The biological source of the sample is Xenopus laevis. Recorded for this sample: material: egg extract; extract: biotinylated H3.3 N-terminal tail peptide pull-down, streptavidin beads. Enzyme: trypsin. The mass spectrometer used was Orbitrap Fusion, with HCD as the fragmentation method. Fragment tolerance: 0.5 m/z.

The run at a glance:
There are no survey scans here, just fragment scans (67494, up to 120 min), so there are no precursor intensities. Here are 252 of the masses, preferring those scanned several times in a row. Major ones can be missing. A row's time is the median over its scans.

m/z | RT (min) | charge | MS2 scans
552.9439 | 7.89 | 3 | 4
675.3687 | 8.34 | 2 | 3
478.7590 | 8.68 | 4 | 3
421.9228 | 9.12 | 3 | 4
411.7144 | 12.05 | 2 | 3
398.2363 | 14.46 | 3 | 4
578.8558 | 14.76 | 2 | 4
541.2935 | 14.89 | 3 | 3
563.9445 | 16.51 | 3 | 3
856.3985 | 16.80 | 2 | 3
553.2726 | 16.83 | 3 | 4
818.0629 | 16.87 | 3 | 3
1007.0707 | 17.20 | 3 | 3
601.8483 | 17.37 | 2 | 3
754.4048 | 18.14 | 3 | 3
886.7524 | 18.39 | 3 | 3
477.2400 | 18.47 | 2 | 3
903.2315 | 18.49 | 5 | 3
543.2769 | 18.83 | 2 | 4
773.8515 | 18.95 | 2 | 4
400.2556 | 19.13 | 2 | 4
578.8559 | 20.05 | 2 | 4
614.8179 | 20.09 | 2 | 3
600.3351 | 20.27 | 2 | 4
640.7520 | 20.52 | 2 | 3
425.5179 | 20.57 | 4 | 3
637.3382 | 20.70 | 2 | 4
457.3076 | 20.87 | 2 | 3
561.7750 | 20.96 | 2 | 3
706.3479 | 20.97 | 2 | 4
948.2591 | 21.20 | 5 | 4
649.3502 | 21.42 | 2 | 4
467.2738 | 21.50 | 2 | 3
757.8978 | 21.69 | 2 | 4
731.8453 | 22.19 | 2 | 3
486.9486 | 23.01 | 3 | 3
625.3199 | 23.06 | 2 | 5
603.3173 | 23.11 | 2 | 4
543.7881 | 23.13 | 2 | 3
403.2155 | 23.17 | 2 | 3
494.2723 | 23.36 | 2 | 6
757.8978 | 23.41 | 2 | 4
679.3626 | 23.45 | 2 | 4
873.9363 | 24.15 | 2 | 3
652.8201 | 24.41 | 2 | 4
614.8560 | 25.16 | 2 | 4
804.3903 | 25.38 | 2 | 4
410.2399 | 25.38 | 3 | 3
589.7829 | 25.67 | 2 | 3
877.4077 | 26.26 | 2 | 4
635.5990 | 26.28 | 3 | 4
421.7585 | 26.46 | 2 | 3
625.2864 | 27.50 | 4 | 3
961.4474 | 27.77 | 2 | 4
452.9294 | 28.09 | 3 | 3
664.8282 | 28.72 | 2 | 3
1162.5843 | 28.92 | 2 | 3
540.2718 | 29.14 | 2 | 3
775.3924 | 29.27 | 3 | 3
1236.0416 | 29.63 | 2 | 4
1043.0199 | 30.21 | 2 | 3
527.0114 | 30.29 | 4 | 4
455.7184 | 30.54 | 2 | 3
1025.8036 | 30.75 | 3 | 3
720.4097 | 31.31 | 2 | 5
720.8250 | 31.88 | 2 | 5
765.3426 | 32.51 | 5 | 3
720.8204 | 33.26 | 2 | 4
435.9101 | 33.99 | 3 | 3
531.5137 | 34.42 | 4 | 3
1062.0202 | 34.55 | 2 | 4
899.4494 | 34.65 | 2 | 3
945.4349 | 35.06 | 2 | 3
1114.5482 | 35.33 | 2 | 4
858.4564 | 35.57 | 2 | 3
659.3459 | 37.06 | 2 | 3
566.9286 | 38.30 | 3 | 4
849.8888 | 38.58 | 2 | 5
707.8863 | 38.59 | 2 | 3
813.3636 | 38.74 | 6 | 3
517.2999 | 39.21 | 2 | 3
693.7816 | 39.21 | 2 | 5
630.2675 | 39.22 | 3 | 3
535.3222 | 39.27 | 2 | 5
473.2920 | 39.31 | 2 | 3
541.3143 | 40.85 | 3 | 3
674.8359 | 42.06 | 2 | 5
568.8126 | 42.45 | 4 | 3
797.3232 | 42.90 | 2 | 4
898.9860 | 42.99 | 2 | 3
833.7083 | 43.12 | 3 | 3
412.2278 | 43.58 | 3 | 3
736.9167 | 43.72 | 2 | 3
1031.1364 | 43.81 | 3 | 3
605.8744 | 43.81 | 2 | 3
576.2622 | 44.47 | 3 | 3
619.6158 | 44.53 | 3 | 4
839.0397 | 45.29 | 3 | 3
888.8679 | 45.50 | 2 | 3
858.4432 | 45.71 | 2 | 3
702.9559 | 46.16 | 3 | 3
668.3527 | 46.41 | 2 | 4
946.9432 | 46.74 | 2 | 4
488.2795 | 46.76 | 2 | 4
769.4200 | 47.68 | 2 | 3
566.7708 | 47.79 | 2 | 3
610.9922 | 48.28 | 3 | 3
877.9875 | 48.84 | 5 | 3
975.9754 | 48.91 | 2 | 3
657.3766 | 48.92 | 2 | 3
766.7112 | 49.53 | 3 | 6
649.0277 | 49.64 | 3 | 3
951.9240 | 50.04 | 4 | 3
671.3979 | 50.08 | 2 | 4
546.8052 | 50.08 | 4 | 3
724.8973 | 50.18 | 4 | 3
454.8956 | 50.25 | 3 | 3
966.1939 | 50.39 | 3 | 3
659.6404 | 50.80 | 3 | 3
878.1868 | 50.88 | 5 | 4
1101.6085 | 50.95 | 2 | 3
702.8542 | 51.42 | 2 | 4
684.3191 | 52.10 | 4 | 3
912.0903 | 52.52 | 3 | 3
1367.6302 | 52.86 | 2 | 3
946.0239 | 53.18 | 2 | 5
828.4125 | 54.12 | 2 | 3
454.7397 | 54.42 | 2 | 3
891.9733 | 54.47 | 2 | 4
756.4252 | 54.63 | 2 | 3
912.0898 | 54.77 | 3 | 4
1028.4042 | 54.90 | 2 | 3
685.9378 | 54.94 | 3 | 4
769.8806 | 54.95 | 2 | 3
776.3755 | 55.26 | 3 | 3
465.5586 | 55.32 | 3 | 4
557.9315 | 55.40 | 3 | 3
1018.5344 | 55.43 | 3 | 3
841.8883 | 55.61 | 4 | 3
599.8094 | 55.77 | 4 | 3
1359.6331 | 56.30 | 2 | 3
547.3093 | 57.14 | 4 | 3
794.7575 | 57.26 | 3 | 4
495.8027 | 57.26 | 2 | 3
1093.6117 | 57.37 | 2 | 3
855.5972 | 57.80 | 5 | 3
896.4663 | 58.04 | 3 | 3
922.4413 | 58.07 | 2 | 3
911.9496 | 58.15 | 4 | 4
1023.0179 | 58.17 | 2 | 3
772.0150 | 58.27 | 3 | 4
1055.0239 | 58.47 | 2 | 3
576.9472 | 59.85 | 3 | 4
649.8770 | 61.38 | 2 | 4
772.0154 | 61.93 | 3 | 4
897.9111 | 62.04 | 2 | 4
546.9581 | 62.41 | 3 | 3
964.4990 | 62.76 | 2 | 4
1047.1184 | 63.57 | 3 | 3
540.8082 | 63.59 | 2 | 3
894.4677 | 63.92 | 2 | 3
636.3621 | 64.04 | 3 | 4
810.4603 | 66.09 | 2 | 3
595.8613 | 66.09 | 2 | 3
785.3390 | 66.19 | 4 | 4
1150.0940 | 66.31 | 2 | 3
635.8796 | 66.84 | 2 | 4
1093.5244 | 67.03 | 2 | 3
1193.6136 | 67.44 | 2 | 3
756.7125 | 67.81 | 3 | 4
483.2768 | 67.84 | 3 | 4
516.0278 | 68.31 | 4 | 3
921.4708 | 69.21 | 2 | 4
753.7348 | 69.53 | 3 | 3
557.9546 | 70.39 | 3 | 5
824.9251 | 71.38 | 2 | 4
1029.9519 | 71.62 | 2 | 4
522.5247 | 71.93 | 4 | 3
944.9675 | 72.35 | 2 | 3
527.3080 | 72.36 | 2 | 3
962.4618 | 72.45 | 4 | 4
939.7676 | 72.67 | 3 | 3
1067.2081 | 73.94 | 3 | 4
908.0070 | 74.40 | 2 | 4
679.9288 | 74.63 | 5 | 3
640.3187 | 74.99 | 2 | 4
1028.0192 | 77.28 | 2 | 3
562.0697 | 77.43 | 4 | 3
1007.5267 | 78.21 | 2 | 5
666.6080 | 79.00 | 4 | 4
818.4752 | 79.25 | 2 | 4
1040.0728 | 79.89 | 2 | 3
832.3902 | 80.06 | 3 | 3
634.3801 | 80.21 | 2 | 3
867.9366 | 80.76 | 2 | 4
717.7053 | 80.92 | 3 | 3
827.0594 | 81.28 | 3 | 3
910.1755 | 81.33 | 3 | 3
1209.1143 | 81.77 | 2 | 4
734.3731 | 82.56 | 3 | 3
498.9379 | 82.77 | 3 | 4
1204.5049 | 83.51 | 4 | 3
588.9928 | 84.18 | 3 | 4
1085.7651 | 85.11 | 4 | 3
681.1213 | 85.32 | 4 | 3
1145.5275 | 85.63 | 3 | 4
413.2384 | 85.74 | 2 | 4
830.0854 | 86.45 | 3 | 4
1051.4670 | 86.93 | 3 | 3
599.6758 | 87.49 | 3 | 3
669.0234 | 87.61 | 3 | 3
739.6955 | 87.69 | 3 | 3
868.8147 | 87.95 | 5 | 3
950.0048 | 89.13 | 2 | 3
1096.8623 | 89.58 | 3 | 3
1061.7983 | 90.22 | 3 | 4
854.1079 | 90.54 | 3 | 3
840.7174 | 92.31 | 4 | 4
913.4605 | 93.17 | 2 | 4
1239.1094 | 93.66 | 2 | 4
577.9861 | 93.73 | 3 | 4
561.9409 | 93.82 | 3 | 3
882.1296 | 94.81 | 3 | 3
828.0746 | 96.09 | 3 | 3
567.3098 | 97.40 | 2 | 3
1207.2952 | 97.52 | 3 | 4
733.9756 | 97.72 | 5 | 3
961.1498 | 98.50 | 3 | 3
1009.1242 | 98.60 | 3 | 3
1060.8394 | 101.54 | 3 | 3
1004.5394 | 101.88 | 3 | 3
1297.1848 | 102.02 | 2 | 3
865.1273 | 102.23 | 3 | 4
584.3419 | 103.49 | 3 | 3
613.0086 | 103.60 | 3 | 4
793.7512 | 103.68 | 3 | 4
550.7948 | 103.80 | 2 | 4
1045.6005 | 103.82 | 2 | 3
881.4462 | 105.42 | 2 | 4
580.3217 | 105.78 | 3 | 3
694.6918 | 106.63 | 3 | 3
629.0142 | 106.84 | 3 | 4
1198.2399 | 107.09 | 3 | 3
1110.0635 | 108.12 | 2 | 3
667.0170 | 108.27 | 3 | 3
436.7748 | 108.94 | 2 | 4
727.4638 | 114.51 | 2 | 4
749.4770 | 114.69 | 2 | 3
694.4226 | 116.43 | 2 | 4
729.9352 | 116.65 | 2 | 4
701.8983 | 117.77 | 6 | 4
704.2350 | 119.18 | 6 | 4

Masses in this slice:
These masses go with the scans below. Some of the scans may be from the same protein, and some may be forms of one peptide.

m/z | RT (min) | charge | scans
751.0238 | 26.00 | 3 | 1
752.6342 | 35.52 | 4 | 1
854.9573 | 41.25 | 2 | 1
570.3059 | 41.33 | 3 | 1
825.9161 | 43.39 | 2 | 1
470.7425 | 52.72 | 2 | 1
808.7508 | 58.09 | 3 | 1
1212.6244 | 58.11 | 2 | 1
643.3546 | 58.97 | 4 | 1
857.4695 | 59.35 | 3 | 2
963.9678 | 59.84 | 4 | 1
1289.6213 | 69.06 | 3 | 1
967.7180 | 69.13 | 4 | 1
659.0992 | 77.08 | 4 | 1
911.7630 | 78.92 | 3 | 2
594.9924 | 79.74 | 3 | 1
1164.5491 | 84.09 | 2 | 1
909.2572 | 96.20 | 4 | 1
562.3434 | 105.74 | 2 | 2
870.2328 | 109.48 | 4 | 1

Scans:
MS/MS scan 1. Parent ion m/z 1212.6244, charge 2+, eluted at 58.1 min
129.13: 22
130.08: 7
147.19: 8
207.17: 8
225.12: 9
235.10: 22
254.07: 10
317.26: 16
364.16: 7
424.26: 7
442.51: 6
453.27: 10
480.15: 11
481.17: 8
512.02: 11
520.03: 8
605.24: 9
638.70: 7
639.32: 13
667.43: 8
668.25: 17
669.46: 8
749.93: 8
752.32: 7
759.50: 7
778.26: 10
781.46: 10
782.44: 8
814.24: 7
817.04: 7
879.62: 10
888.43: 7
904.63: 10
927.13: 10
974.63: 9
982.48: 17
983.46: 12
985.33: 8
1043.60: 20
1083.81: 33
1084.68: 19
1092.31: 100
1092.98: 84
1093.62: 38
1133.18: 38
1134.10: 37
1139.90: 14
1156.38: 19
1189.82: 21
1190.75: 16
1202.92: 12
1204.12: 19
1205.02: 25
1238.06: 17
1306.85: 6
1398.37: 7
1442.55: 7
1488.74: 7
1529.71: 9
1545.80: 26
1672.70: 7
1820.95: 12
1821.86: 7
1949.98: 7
Ion assignments:
147.19	y1+
317.26	y3+
480.15	y4+
668.25	y6+
781.46	y7+
982.48	y9+
1672.70	y16+
1043.60	y19++
1092.31	y20++
1156.38	y21++
605.24	b5+
752.32	b6+
1442.55	b13+
1529.71	b14+
1139.90	b21++
129.13	y1-H2O+
225.12	b2-NH3+
983.46	y9+ isotope
Sequence: LKPHEFQGGTFTVSNLGMYGIK (prob. 0.99)

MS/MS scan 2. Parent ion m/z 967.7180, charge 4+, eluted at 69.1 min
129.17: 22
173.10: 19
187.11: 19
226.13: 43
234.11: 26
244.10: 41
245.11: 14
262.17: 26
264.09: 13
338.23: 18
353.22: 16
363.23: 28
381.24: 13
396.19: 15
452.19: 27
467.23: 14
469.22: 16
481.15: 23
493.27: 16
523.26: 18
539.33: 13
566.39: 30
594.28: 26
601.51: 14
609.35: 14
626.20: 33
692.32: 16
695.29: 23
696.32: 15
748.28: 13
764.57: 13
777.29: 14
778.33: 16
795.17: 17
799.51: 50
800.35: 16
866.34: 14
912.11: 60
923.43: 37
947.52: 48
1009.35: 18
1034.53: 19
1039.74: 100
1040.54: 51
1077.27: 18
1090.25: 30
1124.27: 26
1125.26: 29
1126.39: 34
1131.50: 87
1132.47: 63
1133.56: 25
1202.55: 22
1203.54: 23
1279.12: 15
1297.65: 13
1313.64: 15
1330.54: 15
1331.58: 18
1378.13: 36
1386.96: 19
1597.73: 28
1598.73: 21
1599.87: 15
Ion assignments:
626.20	y5+
1034.53	y9+
1131.50	y10+
566.39	y10++
1202.55	y11+
1330.54	y12+
1597.73	y15+
799.51	y15++
912.11	y17++
947.52	y18++
1039.74	y20++
1090.25	y21++
1386.96	y28++
262.17	b2+
363.23	b3+
795.17	b7+
866.34	b8+
129.17	y1-H2O+
1313.64	y12-NH3+
244.10	b2-H2O+
777.29	b7-H2O+
778.33	b7-NH3+
1126.39	b24-H2O++
234.11	a2+
609.35	b5+ or y5-NH3+
1125.26	y35+++ or y22++
1132.47	y10+ isotope
1598.73	y15+ isotope
Sequence: NFTMDSVAAASPPSVAAATPSAPQPAVQAPGSTYPNHMK at M+1 (prob. 0.99)

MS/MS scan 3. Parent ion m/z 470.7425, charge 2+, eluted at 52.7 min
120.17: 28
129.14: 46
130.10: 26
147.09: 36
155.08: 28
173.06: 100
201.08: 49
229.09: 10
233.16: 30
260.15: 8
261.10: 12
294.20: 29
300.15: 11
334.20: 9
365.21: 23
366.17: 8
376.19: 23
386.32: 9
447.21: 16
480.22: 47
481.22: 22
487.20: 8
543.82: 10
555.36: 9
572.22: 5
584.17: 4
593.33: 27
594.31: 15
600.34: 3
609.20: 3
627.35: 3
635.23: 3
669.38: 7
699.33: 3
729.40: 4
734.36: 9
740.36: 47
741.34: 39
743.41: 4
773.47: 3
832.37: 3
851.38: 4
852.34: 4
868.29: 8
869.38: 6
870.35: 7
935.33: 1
Ion assignments:
147.09	y1+
294.20	y2+
365.21	y3+
480.22	y4+
593.33	y5+
740.36	y6+
201.08	b2+
129.14	y1-H2O+
851.38	y7-H2O+
173.06	a2+
120.17	immonium F
366.17	y3+ isotope
Sequence: AEFIDAFK (prob. 0.99)

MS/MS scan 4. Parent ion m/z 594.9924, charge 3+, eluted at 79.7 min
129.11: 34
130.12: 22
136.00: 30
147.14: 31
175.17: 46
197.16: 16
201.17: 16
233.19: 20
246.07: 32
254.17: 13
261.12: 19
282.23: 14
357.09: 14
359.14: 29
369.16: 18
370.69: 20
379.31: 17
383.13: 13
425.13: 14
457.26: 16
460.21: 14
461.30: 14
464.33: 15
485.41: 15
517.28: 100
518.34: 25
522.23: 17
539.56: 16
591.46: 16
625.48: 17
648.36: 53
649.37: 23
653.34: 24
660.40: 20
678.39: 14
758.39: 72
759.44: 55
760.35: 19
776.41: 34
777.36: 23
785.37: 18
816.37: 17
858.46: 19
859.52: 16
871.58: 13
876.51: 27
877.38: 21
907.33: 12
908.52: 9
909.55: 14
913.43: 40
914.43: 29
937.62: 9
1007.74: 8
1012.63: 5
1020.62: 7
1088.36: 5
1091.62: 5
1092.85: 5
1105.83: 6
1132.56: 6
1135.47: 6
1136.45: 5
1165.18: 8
Ion assignments:
175.17	y1+
246.07	y2+
359.14	y3+
460.21	y4+
517.28	y5+
648.36	y6+
776.41	y7+
907.33	y8+
197.16	b2+
591.46	b6+
678.39	b7+
876.51	b9+
1135.47	b11+
758.39	y7-H2O+
660.40	b7-H2O+
858.46	b9-H2O+
282.23	a3+
379.31	a4+ or b8-H2O++
653.34	y12++ or b13-H2O++
518.34	y5+ isotope
649.37	y6+ isotope
908.52	y8+ isotope
1136.45	b11+ isotope
Sequence: VPLPALSPTMQMGTIAR (prob. 0.99)

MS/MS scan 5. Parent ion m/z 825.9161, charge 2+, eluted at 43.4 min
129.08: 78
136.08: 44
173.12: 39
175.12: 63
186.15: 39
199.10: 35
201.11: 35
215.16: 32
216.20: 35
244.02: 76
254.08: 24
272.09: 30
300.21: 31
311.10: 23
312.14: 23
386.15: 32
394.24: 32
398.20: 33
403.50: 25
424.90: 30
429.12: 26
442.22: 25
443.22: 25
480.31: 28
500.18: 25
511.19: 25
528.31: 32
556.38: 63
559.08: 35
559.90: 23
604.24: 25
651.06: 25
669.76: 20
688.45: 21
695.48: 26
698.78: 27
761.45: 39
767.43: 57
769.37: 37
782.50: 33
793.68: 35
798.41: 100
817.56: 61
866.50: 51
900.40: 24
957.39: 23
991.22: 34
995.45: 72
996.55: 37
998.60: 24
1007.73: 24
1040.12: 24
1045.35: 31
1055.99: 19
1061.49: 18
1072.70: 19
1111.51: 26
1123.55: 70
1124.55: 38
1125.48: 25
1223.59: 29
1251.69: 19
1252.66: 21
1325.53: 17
Ion assignments:
175.12	y1+
442.22	y4+
556.38	y5+
866.50	y7+
995.45	y8+
1123.55	y9+
173.12	b2+
244.02	b3+
429.12	b5+
528.31	b6+
695.48	y12-H2O++
511.19	b6-NH3+
216.20	a3+
500.18	a6+
136.08	immonium Y
996.55	y8+ isotope
1124.55	y9+ isotope
Sequence: DGAANVKEYFNPAVR (prob. 0.99)

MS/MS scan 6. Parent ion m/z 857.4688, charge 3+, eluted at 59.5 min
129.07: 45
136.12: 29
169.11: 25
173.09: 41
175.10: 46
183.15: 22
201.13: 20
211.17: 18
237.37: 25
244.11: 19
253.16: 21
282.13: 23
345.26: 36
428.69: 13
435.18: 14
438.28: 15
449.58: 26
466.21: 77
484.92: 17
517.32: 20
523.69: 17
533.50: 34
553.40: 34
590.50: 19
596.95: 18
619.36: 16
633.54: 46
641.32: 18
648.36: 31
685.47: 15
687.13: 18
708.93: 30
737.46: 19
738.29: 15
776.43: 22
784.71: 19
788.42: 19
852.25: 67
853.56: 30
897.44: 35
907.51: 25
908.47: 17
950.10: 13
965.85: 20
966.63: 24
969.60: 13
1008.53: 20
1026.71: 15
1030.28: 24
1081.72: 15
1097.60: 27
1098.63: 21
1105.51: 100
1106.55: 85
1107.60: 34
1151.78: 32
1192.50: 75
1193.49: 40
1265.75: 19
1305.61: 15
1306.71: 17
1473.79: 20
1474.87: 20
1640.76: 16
Against scan 4, the neutral mass is about 787.43 Da heavier. The peaks in common include that scan's y1+, y5+, y6+, y7+ and y8+.
Ion assignments:
175.10	y1+
517.32	y5+
648.36	y6+
776.43	y7+
907.51	y8+
1008.53	y9+
1105.51	y10+
553.40	y10++
1192.50	y11+
596.95	y11++
1305.61	y12+
1473.79	y14+
737.46	y14++
201.13	b2+
788.42	b7+
1097.60	b10+
1265.75	b12+
633.54	b12++
685.47	b19+++
183.15	b2-H2O+
173.09	a2+
908.47	y8+ isotope
1098.63	b10+ isotope
1193.49	y11+ isotope
1474.87	y14+ isotope
Sequence: SLPPHQKVPLPALSPTMQMGTIAR (prob. 0.99)

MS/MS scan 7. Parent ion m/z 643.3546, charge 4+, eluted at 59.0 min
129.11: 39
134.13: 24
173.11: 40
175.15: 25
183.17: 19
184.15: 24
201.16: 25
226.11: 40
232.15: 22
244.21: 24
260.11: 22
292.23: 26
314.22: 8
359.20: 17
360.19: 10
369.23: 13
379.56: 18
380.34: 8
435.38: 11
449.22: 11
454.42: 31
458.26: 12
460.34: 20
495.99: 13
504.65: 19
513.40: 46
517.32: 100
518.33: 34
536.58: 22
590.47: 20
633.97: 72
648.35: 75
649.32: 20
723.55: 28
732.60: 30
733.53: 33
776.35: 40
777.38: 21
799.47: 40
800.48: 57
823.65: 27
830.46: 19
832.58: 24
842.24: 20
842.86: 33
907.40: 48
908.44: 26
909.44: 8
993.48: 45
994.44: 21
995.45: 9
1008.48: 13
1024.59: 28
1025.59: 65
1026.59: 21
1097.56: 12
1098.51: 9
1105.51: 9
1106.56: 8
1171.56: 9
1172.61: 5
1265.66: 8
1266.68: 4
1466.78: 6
The same neutral mass as scan 6, at another charge. The peaks in common include that scan's b12+, y1+, y5+, y6+, y7+, y8+, y9+ and y10+.
Ion assignments:
175.15	y1+
359.20	y3+
460.34	y4+
517.32	y5+
648.35	y6+
776.35	y7+
907.40	y8+
454.42	y8++
1008.48	y9+
1105.51	y10+
842.86	y16++
201.16	b2+
1265.66	b12+
733.53	b14++
832.58	b16++
799.47	b23+++
183.17	b2-H2O+
823.65	b16-H2O++
173.11	a2+
1097.56	b10+ or b21-H2O++
518.33	y5+ isotope
649.32	y6+ isotope
777.38	y7+ isotope
908.44	y8+ isotope
1266.68	b12+ isotope
Sequence: SLPPHQKVPLPALSPTMQMGTIAR (prob. 0.99)

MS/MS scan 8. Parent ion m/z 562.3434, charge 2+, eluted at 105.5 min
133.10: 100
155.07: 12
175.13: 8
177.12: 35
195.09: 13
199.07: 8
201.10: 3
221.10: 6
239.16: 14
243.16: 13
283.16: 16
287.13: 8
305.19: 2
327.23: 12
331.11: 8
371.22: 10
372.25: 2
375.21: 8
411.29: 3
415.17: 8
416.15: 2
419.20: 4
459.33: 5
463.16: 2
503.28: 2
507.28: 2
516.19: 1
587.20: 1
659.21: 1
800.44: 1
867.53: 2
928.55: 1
Ion assignments: none
Sequence: unknown

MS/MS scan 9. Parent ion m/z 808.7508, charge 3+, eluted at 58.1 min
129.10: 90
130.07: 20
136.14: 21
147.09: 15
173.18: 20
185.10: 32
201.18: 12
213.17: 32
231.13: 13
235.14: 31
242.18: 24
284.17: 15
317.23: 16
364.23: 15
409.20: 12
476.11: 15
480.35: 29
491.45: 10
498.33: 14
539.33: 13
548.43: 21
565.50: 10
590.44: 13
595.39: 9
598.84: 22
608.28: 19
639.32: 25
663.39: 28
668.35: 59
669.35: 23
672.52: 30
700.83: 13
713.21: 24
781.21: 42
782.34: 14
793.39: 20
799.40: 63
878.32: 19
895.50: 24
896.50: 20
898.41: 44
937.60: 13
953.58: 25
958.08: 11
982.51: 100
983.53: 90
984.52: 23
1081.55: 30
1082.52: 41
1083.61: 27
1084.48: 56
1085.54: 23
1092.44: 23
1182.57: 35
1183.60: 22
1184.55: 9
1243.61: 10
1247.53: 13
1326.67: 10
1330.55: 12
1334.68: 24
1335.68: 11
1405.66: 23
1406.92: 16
The same neutral mass as scan 1, at another charge and at about the same time. The peaks in common include scan 1's y1+, y3+, y4+, y6+, y9+ and y20++.
Ion assignments:
147.09	y1+
317.23	y3+
480.35	y4+
668.35	y6+
895.50	y8+
982.51	y9+
1081.55	y10+
1182.57	y11+
1092.44	y20++
242.18	b2+
937.60	b8+
548.43	b10++
672.52	b12++
129.10	y1-H2O+
1326.67	b12-NH3+
663.39	b12-H2O++
898.41	b17-H2O++
136.14	immonium Y
669.35	y6+ isotope
1183.60	y11+ isotope
Sequence: LKPHEFQGGTFTVSNLGMYGIK (prob. 0.99)

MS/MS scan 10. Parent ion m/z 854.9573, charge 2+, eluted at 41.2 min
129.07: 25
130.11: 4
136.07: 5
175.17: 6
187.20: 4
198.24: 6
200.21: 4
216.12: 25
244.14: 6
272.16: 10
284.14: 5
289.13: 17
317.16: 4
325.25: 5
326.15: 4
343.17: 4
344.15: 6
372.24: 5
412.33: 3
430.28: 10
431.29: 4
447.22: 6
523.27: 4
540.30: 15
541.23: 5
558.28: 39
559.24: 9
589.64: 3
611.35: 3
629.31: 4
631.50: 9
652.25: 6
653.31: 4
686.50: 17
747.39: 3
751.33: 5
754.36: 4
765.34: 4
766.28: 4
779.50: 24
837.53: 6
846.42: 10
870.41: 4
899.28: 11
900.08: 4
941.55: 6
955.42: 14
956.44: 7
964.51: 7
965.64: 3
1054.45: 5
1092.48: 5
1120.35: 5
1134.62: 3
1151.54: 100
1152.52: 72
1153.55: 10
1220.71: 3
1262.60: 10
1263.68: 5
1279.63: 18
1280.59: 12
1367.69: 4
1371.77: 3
Ion assignments:
175.17	y1+
289.13	y2+
652.25	y5+
751.33	y6+
955.42	y8+
1054.45	y9+
1151.54	y10+
1279.63	y11+
430.28	b4+
558.28	b5+
754.36	b7+
272.16	y2-NH3+
1134.62	y10-NH3+
1262.60	y11-NH3+
631.50	y11-H2O++
284.14	b3-H2O+
412.33	b4-H2O+
540.30	b5-H2O+
941.55	b9-NH3+
187.20	a2+
431.29	b4+ isotope
559.24	b5+ isotope
956.44	y8+ isotope
1152.52	y10+ isotope
1263.68	y11-NH3+ isotope
1280.59	y11+ isotope
Sequence: LTSKQPVGFVTFDNR (prob. 0.99)

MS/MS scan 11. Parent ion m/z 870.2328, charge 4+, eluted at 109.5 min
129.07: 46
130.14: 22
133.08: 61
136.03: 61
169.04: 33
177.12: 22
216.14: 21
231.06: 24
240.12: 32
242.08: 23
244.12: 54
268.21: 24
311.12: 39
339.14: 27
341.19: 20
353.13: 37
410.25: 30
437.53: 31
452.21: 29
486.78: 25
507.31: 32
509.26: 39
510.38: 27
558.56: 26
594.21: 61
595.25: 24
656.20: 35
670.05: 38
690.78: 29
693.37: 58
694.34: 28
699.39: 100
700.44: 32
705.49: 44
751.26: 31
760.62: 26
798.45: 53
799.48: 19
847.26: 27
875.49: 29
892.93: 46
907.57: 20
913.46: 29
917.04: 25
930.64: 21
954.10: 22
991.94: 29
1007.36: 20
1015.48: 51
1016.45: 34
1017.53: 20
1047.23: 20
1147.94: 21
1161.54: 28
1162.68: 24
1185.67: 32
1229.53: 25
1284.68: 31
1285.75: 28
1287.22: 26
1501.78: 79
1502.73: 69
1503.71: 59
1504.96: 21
Ion assignments:
699.39	y6+
798.45	y7+
913.46	y8+
1161.54	y10+
1501.78	y14+
240.12	b3+
311.12	b4+
507.31	b6+
1015.48	b12+
1185.67	b14+
1284.68	b15+
930.64	b22-H2O++
700.44	y6+ isotope
799.48	y7+ isotope
1016.45	b12+ isotope
1162.68	y10+ isotope
1285.75	b15+ isotope
1502.73	y14+ isotope
Sequence: AAPAPVAAPTPAVAVPSPAVAAVPSGVFTDVPISNIR (prob. 0.90)

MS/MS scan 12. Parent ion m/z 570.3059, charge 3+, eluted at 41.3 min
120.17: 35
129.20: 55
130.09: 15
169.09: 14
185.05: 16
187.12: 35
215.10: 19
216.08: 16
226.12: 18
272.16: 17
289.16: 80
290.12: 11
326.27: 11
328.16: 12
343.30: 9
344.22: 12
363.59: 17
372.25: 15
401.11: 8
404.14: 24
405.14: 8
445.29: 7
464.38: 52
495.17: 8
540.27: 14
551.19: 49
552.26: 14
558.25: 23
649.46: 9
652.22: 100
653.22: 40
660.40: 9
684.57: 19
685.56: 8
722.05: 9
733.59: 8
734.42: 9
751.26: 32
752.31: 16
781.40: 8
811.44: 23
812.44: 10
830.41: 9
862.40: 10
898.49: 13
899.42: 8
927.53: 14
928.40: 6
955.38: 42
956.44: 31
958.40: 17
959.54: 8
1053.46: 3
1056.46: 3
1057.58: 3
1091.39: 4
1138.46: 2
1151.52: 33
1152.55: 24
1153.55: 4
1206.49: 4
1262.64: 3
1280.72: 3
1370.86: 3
Same neutral mass as scan 10, in a different charge state and at about the same time. Shared peaks include scan 10's b5+, y2+, y5+, y6+, y8+ and y10+.
Ion assignments:
289.16	y2+
404.14	y3+
551.19	y4+
652.22	y5+
751.26	y6+
898.49	y7+
955.38	y8+
1151.52	y10+
215.10	b2+
558.25	b5+
328.16	b6++
811.44	b8+
958.40	b9+
1057.58	b10+
272.16	y2-NH3+
1262.64	y11-NH3+
540.27	b5-H2O+
187.12	a2+
120.17	immonium F
405.14	y3+ isotope
552.26	y4+ isotope
653.22	y5+ isotope
752.31	y6+ isotope
812.44	b8+ isotope
899.42	y7+ isotope
956.44	y8+ isotope
959.54	b9+ isotope
1152.55	y10+ isotope
Sequence: LTSKQPVGFVTFDNR (prob. 0.99)

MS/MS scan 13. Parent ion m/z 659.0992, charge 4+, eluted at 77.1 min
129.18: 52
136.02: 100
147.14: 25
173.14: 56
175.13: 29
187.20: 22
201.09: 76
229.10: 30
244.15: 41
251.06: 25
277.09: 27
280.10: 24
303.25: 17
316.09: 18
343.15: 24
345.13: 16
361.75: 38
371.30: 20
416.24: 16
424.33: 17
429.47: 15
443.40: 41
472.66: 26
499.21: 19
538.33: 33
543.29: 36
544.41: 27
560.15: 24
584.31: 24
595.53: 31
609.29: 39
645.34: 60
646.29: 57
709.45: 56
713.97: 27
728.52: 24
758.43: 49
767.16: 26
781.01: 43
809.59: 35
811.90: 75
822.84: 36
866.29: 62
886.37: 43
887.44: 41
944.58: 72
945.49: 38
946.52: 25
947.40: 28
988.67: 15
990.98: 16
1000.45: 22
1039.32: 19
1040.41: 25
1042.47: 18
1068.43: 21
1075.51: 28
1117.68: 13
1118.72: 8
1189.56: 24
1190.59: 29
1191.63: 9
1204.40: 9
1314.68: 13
Ion assignments:
147.14	y1+
303.25	y2+
416.24	y3+
645.34	y5+
758.43	y6+
944.58	y8+
472.66	y8++
1075.51	y9+
538.33	y9++
1189.56	y10+
595.53	y10++
709.45	y12++
809.59	y14++
866.29	y15++
947.40	y16++
343.15	b3+
609.29	b10++
129.18	y1-H2O+
560.15	b5-NH3+
886.37	b7-NH3+
713.97	b12-H2O++
136.02	immonium Y
945.49	y8+ isotope
Sequence: QTIPHYYLSIDINMGEITQLRK (prob. 0.99)

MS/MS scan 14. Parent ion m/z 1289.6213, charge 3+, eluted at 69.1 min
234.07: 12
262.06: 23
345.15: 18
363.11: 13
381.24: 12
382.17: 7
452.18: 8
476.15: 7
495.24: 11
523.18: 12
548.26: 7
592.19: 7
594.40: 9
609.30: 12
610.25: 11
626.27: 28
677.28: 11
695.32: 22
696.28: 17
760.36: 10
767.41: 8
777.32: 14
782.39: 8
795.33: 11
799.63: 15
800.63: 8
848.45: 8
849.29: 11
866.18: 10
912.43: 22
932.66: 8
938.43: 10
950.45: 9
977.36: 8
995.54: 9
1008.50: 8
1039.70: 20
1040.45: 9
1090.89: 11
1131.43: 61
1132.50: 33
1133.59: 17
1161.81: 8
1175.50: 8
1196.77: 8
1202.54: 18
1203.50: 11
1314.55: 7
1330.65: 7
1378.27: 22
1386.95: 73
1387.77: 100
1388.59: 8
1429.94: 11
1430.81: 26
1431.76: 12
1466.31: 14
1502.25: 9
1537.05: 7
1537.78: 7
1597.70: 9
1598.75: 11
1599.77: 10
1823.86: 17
Ion assignments:
626.27	y5+
977.36	y8+
1131.43	y10+
1202.54	y11+
1330.65	y12+
1597.70	y15+
799.63	y15++
1039.70	y20++
1196.77	y24++
1386.95	y28++
1537.05	y32++
262.06	b2+
363.11	b3+
795.33	b7+
1008.50	b10+
548.26	b11++
345.15	b3-H2O+
476.15	b4-H2O+
592.19	b5-NH3+
777.32	b7-H2O+
848.45	b8-H2O+
849.29	b8-NH3+
234.07	a2+
609.30	b5+ or y5-NH3+
1132.50	y10+ isotope
1203.50	y11+ isotope
1598.75	y15+ isotope
Sequence: NFTMDSVAAASPPSVAAATPSAPQPAVQAPGSTYPNHMK (prob. 0.90)

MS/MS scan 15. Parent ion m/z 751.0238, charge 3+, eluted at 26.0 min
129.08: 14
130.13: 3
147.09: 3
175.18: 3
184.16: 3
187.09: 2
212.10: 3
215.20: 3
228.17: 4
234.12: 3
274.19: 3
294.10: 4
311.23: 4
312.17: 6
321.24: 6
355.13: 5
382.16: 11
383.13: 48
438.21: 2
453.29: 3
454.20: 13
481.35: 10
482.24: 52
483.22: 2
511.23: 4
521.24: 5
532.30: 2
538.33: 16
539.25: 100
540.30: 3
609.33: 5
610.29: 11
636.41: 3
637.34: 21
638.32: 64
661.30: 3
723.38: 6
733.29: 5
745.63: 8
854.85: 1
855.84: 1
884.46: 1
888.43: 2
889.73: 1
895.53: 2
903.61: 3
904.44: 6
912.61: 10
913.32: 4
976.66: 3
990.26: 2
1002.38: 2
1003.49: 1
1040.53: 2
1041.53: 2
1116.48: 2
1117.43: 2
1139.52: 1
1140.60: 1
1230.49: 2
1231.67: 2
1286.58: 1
Ion assignments:
175.18	y1+
274.19	y2+
661.30	y5+
1116.48	y9+
912.61	y15++
976.66	y16++
187.09	b2+
511.23	b9++
636.41	b6-H2O+
637.34	b6-NH3+
Sequence: (ac)-SGLKPETEHNNNNIEEEVR (prob. 0.90)

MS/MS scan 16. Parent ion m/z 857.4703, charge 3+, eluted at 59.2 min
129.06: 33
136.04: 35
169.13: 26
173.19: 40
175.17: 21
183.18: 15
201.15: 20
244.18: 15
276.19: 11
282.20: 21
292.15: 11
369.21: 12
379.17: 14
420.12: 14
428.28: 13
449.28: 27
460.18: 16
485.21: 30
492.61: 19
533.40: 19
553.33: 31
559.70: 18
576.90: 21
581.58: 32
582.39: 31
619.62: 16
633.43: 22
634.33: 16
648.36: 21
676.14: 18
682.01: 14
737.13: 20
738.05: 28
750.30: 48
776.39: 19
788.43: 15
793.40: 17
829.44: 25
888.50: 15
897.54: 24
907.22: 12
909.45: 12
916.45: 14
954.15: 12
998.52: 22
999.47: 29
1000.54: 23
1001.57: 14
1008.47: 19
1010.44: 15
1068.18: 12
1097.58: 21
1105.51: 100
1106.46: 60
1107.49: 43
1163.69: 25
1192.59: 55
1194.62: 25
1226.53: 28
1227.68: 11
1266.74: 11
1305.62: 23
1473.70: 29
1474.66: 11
Same neutral mass as scan 7, at another charge and at about the same time. The peaks in common include that scan's b2+, y1+, y4+, y6+, y7+, y9+ and y10+.
Ion assignments:
175.17	y1+
460.18	y4+
648.36	y6+
776.39	y7+
1008.47	y9+
1105.51	y10+
553.33	y10++
1192.59	y11+
1305.62	y12+
1473.70	y14+
201.15	b2+
788.43	b7+
1097.58	b10+
1194.62	b11+
633.43	b12++
173.19	a2+
1106.46	y10+ isotope
1474.66	y14+ isotope
Sequence: SLPPHQKVPLPALSPTMQMGTIAR (prob. 0.99)

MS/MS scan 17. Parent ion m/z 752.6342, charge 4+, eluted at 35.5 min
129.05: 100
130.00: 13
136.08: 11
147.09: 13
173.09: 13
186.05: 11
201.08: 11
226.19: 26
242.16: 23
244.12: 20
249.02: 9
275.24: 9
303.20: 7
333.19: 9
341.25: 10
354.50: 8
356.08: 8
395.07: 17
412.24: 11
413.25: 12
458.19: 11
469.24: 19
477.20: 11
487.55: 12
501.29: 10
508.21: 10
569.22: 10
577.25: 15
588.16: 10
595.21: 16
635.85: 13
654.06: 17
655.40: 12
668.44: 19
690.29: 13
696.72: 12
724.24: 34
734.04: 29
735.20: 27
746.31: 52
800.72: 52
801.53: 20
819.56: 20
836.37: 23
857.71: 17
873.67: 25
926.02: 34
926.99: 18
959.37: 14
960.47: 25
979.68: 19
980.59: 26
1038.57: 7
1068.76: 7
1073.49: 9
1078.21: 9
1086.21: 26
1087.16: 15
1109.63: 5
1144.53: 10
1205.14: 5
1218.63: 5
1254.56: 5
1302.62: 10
Ion assignments:
147.09	y1+
244.12	y2+
469.24	y4+
655.40	y6+
1068.76	y10+
800.72	y15++
857.71	y16++
1086.21	y20++
724.24	y20+++
395.07	b3+
508.21	b4+
595.21	b5+
354.50	b6++
836.37	b7+
129.05	y1-H2O+
249.02	b2-H2O+
577.25	b5-H2O+
690.29	b6-H2O+
Sequence: EHQLSLQPCQENPPAHEVQSVSVPKPK at M+1 (prob. 0.98)

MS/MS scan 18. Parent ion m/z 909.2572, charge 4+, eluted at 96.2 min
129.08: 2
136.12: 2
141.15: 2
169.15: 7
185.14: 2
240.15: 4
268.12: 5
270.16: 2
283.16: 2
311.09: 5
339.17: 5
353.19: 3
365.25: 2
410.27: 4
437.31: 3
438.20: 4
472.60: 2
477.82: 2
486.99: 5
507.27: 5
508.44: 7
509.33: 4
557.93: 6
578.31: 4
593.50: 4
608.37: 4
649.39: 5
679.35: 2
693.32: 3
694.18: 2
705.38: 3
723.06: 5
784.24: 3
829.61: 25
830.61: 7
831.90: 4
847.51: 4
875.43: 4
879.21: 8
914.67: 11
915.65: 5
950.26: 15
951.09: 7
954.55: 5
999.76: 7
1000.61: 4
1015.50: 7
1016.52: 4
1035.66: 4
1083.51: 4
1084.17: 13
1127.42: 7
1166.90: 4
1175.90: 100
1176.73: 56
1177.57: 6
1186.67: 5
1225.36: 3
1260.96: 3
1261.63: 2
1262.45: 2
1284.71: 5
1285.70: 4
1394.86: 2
Against scan 11, this peptide measures about 156.10 Da heavier. Recurring here: scan 11's b3+, b4+, b6+, b12+ and b15+. Shifted by that mass: that scan's y7+ to 954.55 (y8+ here).
Ion assignments:
954.55	y8+
477.82	y8++
829.61	y15++
914.67	y17++
950.26	y18++
999.76	y19++
1083.51	y21++
1175.90	y23++
1225.36	y24++
240.15	b3+
311.09	b4+
507.27	b6+
578.31	b7+
649.39	b8+
847.51	b10+
1015.50	b12+
1284.71	b15+
1016.52	b12+ isotope
1285.70	b15+ isotope
Sequence: AAPAPVAAPTPAVAVPSPAVAAVPSGVFTDVPISNIRR (prob. 0.99)

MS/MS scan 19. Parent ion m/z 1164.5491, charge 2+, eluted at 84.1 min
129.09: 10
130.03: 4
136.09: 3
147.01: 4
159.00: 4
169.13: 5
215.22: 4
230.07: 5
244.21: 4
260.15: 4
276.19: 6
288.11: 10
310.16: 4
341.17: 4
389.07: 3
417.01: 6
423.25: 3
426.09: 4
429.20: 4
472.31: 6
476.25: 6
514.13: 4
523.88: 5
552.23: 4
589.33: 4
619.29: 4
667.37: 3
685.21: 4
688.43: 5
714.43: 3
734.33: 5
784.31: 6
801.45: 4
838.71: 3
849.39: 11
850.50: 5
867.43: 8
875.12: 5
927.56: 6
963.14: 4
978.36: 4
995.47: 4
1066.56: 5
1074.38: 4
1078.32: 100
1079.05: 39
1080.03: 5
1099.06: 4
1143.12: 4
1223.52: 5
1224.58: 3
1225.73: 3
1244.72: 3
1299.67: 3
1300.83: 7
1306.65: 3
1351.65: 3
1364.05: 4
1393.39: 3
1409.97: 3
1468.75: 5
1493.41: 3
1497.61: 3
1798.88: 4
Ion assignments:
147.01	y1+
310.16	y2+
423.25	y3+
552.23	y4+
867.43	y7+
995.47	y8+
1223.52	y10+
1351.65	y11+
288.11	b2+
417.01	b3+
129.09	y1-H2O+
849.39	y7-H2O+
978.36	y8-NH3+
714.43	b6-NH3+
260.15	a2+
389.07	a3+
589.33	a5+
136.09	immonium Y
159.00	immonium W
850.50	y7-H2O+ isotope
1224.58	y10+ isotope
Sequence: TWELSNNMQEVQSIDEIYK at M+1 (prob. 0.95)

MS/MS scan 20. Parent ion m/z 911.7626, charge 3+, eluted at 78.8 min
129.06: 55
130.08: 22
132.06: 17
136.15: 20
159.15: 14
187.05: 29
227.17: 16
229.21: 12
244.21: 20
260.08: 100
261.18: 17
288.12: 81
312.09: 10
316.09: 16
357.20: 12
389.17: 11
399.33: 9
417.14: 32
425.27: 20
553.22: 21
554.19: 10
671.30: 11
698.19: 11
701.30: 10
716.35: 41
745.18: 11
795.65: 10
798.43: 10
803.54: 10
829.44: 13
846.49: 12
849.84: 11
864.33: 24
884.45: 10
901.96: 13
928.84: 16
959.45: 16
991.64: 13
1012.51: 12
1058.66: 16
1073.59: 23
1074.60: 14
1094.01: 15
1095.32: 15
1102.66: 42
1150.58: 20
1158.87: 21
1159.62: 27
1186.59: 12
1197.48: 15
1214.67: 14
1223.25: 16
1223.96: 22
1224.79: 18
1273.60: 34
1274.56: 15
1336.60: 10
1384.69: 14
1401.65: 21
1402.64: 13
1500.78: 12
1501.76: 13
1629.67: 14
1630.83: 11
Ion assignments:
425.27	y3+
553.22	y4+
716.35	y5+
829.44	y6+
1073.59	y8+
1186.59	y9+
1273.60	y10+
1401.65	y11+
701.30	y11++
1500.78	y12+
1629.67	y13+
1102.66	y18++
1223.96	y20++
288.12	b2+
417.14	b3+
129.06	y1-H2O+
1384.69	y11-NH3+
1214.67	y20-H2O++
959.45	b8-NH3+
260.08	a2+
389.17	a3+
136.15	immonium Y
159.15	immonium W
554.19	y4+ isotope
1074.60	y8+ isotope
1274.56	y10+ isotope
1402.64	y11+ isotope
1501.76	y12+ isotope
1630.83	y13+ isotope
Sequence: TWELSNNMQEVQSIDEIYKYDK (prob. 0.99)

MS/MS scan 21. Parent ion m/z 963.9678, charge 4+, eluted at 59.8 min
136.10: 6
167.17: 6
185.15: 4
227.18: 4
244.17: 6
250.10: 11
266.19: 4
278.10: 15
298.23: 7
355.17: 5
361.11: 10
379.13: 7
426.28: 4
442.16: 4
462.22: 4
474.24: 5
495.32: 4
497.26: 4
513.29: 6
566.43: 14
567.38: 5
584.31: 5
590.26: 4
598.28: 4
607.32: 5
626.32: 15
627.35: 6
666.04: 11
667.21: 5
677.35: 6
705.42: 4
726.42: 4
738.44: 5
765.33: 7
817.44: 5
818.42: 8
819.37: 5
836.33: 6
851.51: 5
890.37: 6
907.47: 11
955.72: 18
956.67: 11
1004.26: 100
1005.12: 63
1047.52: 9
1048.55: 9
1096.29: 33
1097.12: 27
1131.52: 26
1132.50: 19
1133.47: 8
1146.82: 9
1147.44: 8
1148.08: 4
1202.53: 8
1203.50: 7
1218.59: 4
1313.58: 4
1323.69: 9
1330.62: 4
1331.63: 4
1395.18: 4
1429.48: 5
Ion assignments:
626.32	y5+
1131.52	y10+
566.43	y10++
1202.53	y11+
666.04	y12++
955.72	y18++
1004.26	y19++
1096.29	y21++
1146.82	y22++
1395.18	y28++
379.13	b3+
607.32	b5+
765.33	b7+
836.33	b8+
907.47	b9+
1313.58	y12-NH3+
361.11	b3-H2O+
474.24	b4-H2O+
590.26	b5-NH3+
677.35	b6-NH3+
818.42	b8-H2O+
250.10	a2+
278.10	y2+ or b2+
1047.52	y20++ or b11-H2O+
136.10	immonium Y
627.35	y5+ isotope
1132.50	y10+ isotope
1203.50	y11+ isotope
Sequence: NYTLDSAAAASPSVAAATPSPPPQSAVQAPGSTYPNHMK (prob. 0.90)

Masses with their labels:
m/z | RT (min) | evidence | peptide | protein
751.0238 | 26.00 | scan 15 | (ac)-SGLKPETEHNNNNIEEEVR | a variant or close relative of rbpms2
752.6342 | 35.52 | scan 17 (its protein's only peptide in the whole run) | EHQLSLQPCQENPPAHEVQSVSVPKPK at M+1 | znrd2.L (rests on one peptide)
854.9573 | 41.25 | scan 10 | LTSKQPVGFVTFDNR | rbpms2
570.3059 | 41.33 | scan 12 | LTSKQPVGFVTFDNR | rbpms2
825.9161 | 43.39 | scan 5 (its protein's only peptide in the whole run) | DGAANVKEYFNPAVR | rnaseh2c.L (rests on one peptide)
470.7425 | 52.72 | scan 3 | AEFIDAFK | dlat.L
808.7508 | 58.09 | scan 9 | LKPHEFQGGTFTVSNLGMYGIK | dlat.L
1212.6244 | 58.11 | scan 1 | LKPHEFQGGTFTVSNLGMYGIK | dlat.L
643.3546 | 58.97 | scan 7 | SLPPHQKVPLPALSPTMQMGTIAR | dlat.L
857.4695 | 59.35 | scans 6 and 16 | SLPPHQKVPLPALSPTMQMGTIAR | dlat.L
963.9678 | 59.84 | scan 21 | NYTLDSAAAASPSVAAATPSPPPQSAVQAPGSTYPNHMK | dlat.L
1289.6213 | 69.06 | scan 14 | NFTMDSVAAASPPSVAAATPSAPQPAVQAPGSTYPNHMK | a variant or close relative of dlat.L
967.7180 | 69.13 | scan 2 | NFTMDSVAAASPPSVAAATPSAPQPAVQAPGSTYPNHMK at M+1 | a variant or close relative of dlat.L
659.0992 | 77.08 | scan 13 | QTIPHYYLSIDINMGEITQLRK | dlat.L
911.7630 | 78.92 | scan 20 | TWELSNNMQEVQSIDEIYKYDK | cops5
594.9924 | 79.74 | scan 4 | VPLPALSPTMQMGTIAR | dlat.L
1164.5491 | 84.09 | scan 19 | TWELSNNMQEVQSIDEIYK at M+1 | cops5
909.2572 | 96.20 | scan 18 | AAPAPVAAPTPAVAVPSPAVAAVPSGVFTDVPISNIRR | dlat.L
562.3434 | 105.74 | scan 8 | unlabelled | -
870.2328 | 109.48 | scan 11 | AAPAPVAAPTPAVAVPSPAVAAVPSGVFTDVPISNIR | dlat.L

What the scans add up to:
- Scans 1, 2, 3, 4, 6, 7, 9, 11, 13, 14, 16, 18 and 21: 9 peptides of Acetyltransferase component of pyruvate dehydrogenase complex (dlat.L, A0AUS4) or of its close relatives.
- Scans 10, 12 and 15: 2 peptides of RNA-binding protein with multiple splicing 2 (rbpms2, Q9YGP5) or of its close relatives.
- Scans 19 and 20: 2 peptides of COP9 signalosome complex subunit 5 (cops5, Q6GLM9). These scans cover residues 10-31 of its 332 residues.